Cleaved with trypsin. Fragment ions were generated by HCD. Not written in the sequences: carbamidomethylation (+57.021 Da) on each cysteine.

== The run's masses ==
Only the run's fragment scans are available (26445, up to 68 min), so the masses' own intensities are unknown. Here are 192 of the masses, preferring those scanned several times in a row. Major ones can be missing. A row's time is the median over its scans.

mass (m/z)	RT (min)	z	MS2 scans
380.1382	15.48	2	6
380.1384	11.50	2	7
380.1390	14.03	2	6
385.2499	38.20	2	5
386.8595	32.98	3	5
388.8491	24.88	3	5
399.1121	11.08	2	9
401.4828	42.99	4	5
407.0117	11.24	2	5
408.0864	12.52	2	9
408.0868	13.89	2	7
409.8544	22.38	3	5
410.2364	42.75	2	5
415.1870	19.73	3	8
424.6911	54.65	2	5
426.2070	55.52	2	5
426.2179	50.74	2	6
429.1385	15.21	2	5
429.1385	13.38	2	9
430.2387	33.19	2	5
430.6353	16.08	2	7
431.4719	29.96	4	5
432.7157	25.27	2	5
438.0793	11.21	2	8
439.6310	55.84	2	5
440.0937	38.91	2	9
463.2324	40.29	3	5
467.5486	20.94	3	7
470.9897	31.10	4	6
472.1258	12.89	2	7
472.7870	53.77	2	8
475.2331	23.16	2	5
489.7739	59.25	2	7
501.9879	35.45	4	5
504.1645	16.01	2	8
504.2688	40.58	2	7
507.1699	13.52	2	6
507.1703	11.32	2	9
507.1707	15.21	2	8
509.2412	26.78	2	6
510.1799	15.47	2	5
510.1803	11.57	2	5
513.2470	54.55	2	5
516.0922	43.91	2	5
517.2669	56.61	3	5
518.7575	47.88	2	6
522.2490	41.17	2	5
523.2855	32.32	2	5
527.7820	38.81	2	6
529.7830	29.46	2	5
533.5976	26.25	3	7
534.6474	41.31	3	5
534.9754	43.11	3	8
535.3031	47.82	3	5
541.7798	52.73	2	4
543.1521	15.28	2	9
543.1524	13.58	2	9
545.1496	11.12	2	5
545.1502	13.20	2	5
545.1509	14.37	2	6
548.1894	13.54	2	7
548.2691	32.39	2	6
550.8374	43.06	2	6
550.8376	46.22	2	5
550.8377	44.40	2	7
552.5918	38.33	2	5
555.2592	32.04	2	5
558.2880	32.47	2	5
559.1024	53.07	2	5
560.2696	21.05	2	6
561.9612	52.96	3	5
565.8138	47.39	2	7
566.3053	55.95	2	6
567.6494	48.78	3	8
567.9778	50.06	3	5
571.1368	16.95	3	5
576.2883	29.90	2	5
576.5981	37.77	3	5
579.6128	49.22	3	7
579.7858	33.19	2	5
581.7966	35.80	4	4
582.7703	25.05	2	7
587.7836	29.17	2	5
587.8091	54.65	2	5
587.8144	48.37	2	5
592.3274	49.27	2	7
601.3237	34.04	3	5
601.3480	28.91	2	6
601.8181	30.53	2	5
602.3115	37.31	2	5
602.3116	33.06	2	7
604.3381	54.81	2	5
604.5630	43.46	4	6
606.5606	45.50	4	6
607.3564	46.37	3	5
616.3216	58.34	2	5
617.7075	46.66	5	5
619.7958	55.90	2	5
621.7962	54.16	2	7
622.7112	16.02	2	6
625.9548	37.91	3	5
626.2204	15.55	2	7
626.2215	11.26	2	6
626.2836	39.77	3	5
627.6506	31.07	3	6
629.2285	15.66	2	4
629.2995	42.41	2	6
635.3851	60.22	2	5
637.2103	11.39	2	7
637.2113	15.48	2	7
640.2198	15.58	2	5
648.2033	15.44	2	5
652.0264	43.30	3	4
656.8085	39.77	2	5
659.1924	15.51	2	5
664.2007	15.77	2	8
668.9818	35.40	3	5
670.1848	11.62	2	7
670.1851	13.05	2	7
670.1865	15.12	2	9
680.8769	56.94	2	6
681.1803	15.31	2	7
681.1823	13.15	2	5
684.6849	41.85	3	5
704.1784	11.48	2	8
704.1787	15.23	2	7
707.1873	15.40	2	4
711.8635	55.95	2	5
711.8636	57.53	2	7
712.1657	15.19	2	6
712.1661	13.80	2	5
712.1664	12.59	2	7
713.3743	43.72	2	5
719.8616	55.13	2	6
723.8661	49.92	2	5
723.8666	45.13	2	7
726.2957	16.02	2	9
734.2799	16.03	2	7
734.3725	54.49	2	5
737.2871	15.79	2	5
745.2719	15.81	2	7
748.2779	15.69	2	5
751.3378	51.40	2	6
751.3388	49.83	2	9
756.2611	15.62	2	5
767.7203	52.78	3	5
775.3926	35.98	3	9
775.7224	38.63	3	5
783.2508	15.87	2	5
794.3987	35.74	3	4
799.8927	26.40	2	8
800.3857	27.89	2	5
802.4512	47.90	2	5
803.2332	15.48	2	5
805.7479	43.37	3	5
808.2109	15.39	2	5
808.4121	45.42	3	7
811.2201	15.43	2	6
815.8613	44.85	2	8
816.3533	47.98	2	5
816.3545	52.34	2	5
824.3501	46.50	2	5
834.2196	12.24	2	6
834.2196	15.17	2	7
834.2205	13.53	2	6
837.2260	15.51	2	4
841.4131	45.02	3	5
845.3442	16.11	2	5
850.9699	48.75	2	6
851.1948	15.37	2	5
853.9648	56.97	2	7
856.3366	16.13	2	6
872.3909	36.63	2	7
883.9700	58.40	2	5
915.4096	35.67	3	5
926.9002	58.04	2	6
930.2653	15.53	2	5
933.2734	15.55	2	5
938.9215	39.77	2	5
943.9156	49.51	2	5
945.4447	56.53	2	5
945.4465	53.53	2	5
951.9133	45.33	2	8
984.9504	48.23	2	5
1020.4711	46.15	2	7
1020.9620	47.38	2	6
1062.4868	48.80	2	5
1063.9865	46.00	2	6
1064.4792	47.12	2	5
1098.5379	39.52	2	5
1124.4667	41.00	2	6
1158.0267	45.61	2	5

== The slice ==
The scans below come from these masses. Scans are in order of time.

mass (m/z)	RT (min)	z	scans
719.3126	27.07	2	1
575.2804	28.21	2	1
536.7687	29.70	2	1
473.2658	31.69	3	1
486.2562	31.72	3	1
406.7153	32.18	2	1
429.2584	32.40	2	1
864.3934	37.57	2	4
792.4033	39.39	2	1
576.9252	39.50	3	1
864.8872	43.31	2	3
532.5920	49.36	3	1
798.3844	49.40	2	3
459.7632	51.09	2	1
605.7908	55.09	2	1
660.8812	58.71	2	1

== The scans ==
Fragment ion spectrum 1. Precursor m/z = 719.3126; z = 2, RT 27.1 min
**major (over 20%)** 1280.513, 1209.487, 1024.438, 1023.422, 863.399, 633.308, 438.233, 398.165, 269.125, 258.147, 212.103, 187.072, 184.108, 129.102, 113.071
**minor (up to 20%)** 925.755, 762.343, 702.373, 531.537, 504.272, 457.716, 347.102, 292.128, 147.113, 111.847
Annotation: -
Peptide call: no peptide assigned

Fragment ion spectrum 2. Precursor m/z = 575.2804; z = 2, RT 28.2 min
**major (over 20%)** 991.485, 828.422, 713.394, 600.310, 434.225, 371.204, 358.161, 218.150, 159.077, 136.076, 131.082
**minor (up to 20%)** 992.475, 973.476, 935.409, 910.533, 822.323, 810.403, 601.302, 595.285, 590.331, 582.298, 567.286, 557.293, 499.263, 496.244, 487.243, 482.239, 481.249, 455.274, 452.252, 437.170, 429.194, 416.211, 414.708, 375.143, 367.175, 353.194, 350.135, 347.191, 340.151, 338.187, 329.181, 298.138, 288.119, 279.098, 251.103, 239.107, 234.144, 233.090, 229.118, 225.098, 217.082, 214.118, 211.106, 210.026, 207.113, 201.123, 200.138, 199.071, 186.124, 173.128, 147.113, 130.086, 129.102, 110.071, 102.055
Annotation: 147.113 is y1; 234.144 is y2; 371.204 is y3; 499.263 is y4; 600.310 is y5; 713.394 is y6; 828.422 is y7; 991.485 is y8; 496.244 is y8^2+; 159.077 is b2; 437.170 is b4; 129.102 is y1-H2O; 130.086 is y1-NH3; 353.194 is y3-H2O; 481.249 is y4-H2O; 482.239 is y4-NH3; 582.298 is y5-H2O; 973.476 is y8-H2O; 487.243 is y8-H2O^2+; 131.082 is a2; 201.123 is DL-CO internal; 225.098 is HS internal; 229.118 is DL internal; 251.103 is YD-CO internal; 279.098 is YD internal; 350.135 is AYD internal; 367.175 is TQH internal; 110.071 is imm H; 136.076 is imm Y
Peptide call: SAYDLTQHSK, high, 99%

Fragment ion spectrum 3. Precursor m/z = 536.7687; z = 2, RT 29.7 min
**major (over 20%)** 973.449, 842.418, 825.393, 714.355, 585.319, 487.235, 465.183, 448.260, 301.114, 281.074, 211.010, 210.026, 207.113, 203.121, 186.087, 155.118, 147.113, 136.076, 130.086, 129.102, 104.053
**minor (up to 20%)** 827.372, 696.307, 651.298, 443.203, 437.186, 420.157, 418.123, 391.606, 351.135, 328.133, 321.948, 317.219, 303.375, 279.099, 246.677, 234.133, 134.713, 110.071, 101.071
Annotation: 147.113 is y1; 317.219 is y3; 448.260 is y4; 585.319 is y5; 714.355 is y6; 842.418 is y7; 973.449 is y8; 487.235 is y8^2+; 129.102 is y1-H2O; 130.086 is y1-NH3; 825.393 is y7-NH3; 203.121 is a2; 101.071 is imm Q; 104.053 is imm M; 110.071 is imm H
Peptide call: VMQEHMGLK, high, 99%

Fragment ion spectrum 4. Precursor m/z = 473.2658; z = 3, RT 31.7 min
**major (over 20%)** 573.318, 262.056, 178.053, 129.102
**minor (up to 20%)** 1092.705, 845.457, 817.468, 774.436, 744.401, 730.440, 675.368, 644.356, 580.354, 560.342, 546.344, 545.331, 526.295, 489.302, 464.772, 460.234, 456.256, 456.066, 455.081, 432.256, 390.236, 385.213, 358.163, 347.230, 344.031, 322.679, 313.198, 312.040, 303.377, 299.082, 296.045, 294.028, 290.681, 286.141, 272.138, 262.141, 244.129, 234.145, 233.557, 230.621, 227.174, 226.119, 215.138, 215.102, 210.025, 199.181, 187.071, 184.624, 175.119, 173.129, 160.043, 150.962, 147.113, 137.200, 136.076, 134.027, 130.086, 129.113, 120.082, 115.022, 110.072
Annotation: 147.113 is y1; 262.141 is y2; 390.236 is y3; 489.302 is y4; 560.342 is y5; 675.368 is y6; 774.436 is y7; 313.198 is b3; 460.234 is b4; 230.621 is b4^2+; 573.318 is b5; 644.356 is b6; 322.679 is b6^2+; 129.102 is y1-H2O; 130.086 is y1-NH3; 244.129 is y2-H2O; 580.354 is b6-CH4SO; 129.113 is a1; 286.141 is AVD internal
Peptide call: RGVM[Oxidation]LAVDAVKDK, high, 99%

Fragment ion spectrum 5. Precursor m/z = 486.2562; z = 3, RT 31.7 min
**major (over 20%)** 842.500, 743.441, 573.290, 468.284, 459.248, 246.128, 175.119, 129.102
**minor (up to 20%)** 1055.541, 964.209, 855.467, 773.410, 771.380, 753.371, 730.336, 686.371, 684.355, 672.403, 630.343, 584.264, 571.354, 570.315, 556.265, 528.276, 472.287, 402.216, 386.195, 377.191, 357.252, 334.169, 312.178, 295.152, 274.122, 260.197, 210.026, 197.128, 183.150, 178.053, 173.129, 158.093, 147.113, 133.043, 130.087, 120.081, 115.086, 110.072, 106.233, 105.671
Annotation: 175.119 is y1; 312.178 is y2; 459.248 is y3; 573.290 is y4; 686.371 is y5; 773.410 is y6; 1055.541 is y9; 528.276 is y9^2+; 274.122 is b2; 402.216 is b3; 570.315 is b5; 684.355 is b6; 771.380 is b7; 386.195 is b7^2+; 158.093 is y1-NH3; 295.152 is y2-NH3; 556.265 is y4-NH3; 334.169 is b6-NH3^2+; 753.371 is b7-H2O; 377.191 is b7-H2O^2+; 133.043 is a1; 246.128 is a2; 110.072 is imm H; 120.081 is imm F
Peptide call: CLKPANSLNFHR, high, 99%

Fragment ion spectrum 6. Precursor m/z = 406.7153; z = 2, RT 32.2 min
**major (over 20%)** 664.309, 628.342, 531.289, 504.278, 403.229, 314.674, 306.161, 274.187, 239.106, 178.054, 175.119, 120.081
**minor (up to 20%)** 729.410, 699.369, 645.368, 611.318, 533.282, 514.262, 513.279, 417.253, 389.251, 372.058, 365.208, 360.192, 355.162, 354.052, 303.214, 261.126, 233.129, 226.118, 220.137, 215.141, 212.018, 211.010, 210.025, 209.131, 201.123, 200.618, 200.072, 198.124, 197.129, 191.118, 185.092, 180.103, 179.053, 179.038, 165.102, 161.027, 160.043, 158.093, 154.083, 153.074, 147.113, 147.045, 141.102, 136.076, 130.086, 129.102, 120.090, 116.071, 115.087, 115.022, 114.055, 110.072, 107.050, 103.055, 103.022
Annotation: 175.119 is y1; 274.187 is y2; 403.229 is y3; 531.289 is y4; 628.342 is y5; 314.674 is y5^2+; 114.055 is b1; 185.092 is b2; 158.093 is y1-NH3; 513.279 is y4-H2O; 514.262 is y4-NH3; 611.318 is y5-NH3; 306.161 is y5-NH3^2+; 198.124 is PQ-CO internal; 226.118 is PQ internal; 355.162 is PQE internal
Peptide call: [Acetyl]-AAPQEVR, high, 99%

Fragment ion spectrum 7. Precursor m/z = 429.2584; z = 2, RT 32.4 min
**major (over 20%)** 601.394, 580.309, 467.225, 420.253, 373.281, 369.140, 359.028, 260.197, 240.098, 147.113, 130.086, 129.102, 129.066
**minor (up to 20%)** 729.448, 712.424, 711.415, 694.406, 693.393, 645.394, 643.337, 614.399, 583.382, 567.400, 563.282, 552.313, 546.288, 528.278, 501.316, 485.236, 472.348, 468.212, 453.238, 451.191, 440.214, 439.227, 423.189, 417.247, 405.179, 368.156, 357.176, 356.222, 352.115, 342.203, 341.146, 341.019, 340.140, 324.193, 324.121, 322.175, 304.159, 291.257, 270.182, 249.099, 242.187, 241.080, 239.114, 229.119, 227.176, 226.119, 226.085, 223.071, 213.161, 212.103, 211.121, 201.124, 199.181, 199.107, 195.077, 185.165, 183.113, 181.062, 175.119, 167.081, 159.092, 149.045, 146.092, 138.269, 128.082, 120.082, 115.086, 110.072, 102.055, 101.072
Annotation: 147.113 is y1; 260.197 is y2; 373.281 is y3; 472.348 is y4; 601.394 is y5; 729.448 is y6; 485.236 is b4; 129.102 is y1-H2O; 130.086 is y1-NH3; 242.187 is y2-H2O; 583.382 is y5-H2O; 712.424 is y6-NH3; 356.222 is y6-H2O^2+; 239.114 is b2-H2O; 240.098 is b2-NH3; 368.156 is b3-H2O; 369.140 is b3-NH3; 467.225 is b4-H2O; 468.212 is b4-NH3; 580.309 is b5-H2O; 693.393 is b6-H2O; 101.072 is a1; 420.253 is precursor-H2O^2+; 185.165 is VI-CO internal; 199.181 is IL-CO internal; 201.124 is EV-CO internal; 213.161 is VI internal; 227.176 is IL internal; 229.119 is EV internal; 324.193 is EVI-H2O internal; 342.203 is EVI internal; 357.176 is QEV internal; 102.055 is imm E
Peptide call: QQEVILK, high, 98%

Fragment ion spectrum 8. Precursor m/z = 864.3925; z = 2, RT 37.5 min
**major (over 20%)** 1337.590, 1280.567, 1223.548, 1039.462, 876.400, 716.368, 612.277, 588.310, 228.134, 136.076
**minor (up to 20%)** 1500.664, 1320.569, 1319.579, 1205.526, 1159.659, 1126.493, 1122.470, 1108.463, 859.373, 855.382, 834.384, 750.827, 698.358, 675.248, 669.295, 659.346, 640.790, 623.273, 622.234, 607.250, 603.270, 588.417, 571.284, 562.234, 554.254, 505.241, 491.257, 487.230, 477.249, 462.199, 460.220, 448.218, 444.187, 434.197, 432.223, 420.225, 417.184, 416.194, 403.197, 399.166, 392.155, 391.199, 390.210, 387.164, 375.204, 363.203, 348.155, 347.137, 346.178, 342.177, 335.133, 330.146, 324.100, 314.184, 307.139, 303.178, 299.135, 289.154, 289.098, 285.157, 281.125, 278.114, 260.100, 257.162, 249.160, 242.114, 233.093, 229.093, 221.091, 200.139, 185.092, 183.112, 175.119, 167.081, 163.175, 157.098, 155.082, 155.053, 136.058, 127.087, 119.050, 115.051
Annotation: 175.119 is y1; 303.178 is y2; 390.210 is y3; 491.257 is y4; 588.310 is y5; 659.346 is y6; 716.368 is y7; 876.400 is y8; 1039.462 is y9; 1126.493 is y10; 1223.548 is y11; 612.277 is y11^2+; 1280.567 is y12; 640.790 is y12^2+; 1337.590 is y13; 669.295 is y13^2+; 1500.664 is y14; 750.827 is y14^2+; 115.051 is b2; 228.134 is b3; 391.199 is b4; 448.218 is b5; 505.241 is b6; 571.284 is y5-NH3; 698.358 is y7-H2O; 859.373 is y8-NH3; 603.270 is y11-H2O^2+; 1319.579 is y13-H2O; 487.230 is b6-H2O; 834.384 is b9-H2O; 1122.470 is b12-H2O; 1320.569 is b14-H2O; 200.139 is a3; 363.203 is a4; 420.225 is a5; 477.249 is a6; 855.382 is precursor-H2O^2+; 127.087 is GP-CO internal; 155.082 is GP internal; 157.098 is PS-CO internal; 167.081 is PS-H2O internal; 185.092 is PS internal; 221.091 is YG internal; 242.114 is GPS internal; 278.114 is YGG internal; 289.098 is CGA internal; 299.135 is GGPS internal; 324.100 is YC internal; 330.146 is PSY-H2O internal; 348.155 is PSY internal; 136.076 is imm Y
Peptide call: GGLYGGPSYCGAPTSQR, high, 99%

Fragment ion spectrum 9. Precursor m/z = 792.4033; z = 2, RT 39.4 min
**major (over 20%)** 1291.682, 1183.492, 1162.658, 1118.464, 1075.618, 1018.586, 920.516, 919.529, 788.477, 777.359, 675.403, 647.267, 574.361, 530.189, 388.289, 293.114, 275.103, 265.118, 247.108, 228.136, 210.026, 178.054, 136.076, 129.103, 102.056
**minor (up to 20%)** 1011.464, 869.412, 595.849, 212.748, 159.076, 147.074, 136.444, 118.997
Annotation: 388.289 is y3; 574.361 is y5; 675.403 is y6; 788.477 is y7; 919.529 is y8; 1018.586 is y9; 1075.618 is y10; 1162.658 is y11; 1291.682 is y12; 293.114 is b2; 129.103 is y1-H2O; 275.103 is b2-H2O; 647.267 is b6-H2O; 102.056 is a1; 265.118 is a2; 159.076 is TG internal; 136.076 is imm Y
Peptide call: EYESGVMLTGELKK, high, 99%

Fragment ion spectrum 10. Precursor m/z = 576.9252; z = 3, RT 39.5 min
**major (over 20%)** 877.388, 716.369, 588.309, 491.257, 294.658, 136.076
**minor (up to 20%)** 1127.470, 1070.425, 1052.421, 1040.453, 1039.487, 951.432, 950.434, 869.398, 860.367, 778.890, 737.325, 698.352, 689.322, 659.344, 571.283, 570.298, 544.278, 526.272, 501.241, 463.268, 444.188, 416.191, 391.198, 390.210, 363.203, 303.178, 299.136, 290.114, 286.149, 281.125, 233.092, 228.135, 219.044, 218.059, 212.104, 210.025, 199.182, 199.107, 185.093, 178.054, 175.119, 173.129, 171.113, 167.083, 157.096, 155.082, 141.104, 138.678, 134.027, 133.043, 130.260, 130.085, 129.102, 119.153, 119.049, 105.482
Annotation: -
Peptide call: unassigned

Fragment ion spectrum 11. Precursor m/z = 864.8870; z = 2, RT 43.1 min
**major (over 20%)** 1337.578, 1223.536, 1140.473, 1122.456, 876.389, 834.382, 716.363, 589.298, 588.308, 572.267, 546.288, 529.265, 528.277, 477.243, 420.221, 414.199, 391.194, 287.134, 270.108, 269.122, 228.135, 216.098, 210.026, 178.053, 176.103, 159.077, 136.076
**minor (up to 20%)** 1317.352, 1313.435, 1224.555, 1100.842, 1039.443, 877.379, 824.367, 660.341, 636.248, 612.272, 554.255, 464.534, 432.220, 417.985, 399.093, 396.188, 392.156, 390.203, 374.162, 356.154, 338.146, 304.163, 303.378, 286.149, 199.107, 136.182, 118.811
Compared with scan 8, the neutral mass is about 0.99 Da heavier. Shared peaks include that scan's b3 and b4. Shifted by that mass: scan 8's y1 to 176.103, y2 to 304.163, y5 to 589.298, y6 to 660.341, y8 to 877.379.
Annotation: 176.103 is y1; 304.163 is y2; 589.298 is y5; 660.341 is y6; 877.379 is y8; 1224.555 is y11; 228.135 is b3; 391.194 is b4; 1140.473 is b12; 159.077 is y1-NH3; 286.149 is y2-H2O; 287.134 is y2-NH3; 374.162 is y3-NH3; 572.267 is y5-NH3; 834.382 is b9-H2O; 1122.456 is b12-H2O; 199.107 is PT internal; 216.098 is SQ internal; 414.199 is PTSQ internal; 636.248 is PSYCGA internal; 136.076 is imm Y
Peptide call: GGLYGGPSYCGAPTSQR[Deamidated], fairly high, 90%

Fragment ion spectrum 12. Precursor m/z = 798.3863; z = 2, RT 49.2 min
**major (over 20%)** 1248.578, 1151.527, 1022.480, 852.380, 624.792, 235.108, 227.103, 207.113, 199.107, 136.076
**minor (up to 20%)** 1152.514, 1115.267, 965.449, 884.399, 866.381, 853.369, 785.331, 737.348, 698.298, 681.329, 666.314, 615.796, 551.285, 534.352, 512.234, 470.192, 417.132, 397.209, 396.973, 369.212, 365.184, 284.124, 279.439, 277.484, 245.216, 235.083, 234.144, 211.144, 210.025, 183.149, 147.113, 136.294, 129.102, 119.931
Annotation: 147.113 is y1; 234.144 is y2; 365.184 is y3; 551.285 is y5; 666.314 is y6; 737.348 is y7; 852.380 is y8; 965.449 is y9; 1022.480 is y10; 1151.527 is y11; 1248.578 is y12; 624.792 is y12^2+; 681.329 is y13^2+; 235.108 is b2; 129.102 is y1-H2O; 207.113 is a2; 183.149 is LP-CO internal; 199.107 is PE-CO internal; 211.144 is LP internal; 227.103 is PE internal; 284.124 is PEG internal; 397.209 is LPEG internal; 512.234 is PEGID internal; 136.076 is imm Y
Peptide call: YALPEGIDADSVMSK, high, 99%

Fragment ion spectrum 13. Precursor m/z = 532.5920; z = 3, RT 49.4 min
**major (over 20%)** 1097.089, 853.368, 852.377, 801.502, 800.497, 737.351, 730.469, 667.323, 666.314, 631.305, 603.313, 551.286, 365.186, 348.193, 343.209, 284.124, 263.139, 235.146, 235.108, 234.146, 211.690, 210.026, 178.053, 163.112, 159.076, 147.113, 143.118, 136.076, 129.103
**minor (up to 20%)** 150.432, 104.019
The same neutral mass as scan 12, in a different charge state and at about the same time. The peaks in common include that scan's b2, y1, y2, y3, y5, y6, y7 and y8.
Annotation: 147.113 is y1; 234.146 is y2; 365.186 is y3; 551.286 is y5; 666.314 is y6; 737.351 is y7; 852.377 is y8; 235.108 is b2; 348.193 is b3; 631.305 is b6; 129.103 is y1-H2O; 603.313 is a6; 284.124 is PEG internal; 136.076 is imm Y
Peptide call: YALPEGIDADSVMSK, high, 99%

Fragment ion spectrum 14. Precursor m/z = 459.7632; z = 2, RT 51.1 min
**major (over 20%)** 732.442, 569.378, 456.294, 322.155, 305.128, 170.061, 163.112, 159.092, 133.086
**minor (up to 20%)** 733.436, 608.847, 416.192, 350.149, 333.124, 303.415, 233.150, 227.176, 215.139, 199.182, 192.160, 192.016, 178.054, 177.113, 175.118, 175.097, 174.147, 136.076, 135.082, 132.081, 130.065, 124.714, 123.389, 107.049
Annotation: 175.118 is y1; 456.294 is y4; 569.378 is y5; 732.442 is y6; 350.149 is b2; 322.155 is a2; 136.076 is imm Y; 159.092 is imm W
Peptide call: WYIPLAR, fairly high, 95%

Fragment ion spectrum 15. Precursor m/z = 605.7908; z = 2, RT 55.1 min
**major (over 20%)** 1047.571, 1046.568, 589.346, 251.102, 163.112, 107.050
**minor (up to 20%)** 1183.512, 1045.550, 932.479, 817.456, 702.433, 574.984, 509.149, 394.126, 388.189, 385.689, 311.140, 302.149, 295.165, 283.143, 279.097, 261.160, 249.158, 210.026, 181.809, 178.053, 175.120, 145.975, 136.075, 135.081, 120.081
Annotation: 175.120 is y1; 589.346 is y5; 702.433 is y6; 817.456 is y7; 932.479 is y8; 279.097 is b2; 394.126 is b3; 509.149 is b4; 251.102 is a2; 302.149 is PGF internal; 120.081 is imm F; 136.075 is imm Y
Peptide call: DYDDLPGFIR, high, 99%

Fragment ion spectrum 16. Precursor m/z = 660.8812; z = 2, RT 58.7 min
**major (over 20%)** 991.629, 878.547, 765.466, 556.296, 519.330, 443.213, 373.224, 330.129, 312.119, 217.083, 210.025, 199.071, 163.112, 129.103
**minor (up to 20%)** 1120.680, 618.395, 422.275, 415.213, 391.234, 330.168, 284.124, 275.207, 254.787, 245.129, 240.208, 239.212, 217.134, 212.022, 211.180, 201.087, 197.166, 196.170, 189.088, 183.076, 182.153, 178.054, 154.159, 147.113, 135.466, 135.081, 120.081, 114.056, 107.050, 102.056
Annotation: 147.113 is y1; 275.207 is y2; 422.275 is y3; 519.330 is y4; 618.395 is y5; 765.466 is y6; 878.547 is y7; 991.629 is y8; 1120.680 is y9; 114.056 is b1; 201.087 is b2; 330.129 is b3; 443.213 is b4; 556.296 is b5; 129.103 is y1-H2O; 183.076 is b2-H2O; 312.119 is b3-H2O; 189.088 is SE-CO internal; 199.071 is SE-H2O internal; 217.083 is SE internal; 217.134 is PF-CO internal; 245.129 is PF internal; 330.168 is SEL internal; 373.224 is PFK internal; 102.056 is imm E; 120.081 is imm F
Peptide call: [Acetyl]-ASELLFVPFKK, high, 99%

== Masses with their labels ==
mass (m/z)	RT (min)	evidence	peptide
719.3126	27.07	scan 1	not assigned
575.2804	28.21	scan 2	SAYDLTQHSK
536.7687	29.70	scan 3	VMQEHMGLK
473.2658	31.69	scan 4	RGVM[Oxidation]LAVDAVKDK
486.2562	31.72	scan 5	CLKPANSLNFHR
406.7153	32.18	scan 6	[Acetyl]-AAPQEVR
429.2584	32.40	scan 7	QQEVILK
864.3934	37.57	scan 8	GGLYGGPSYCGAPTSQR
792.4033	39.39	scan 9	EYESGVMLTGELKK
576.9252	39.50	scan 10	not assigned
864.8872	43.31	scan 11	GGLYGGPSYCGAPTSQR[Deamidated]
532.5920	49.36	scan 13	YALPEGIDADSVMSK
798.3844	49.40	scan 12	YALPEGIDADSVMSK
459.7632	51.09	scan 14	WYIPLAR
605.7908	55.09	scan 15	DYDDLPGFIR
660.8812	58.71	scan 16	[Acetyl]-ASELLFVPFKK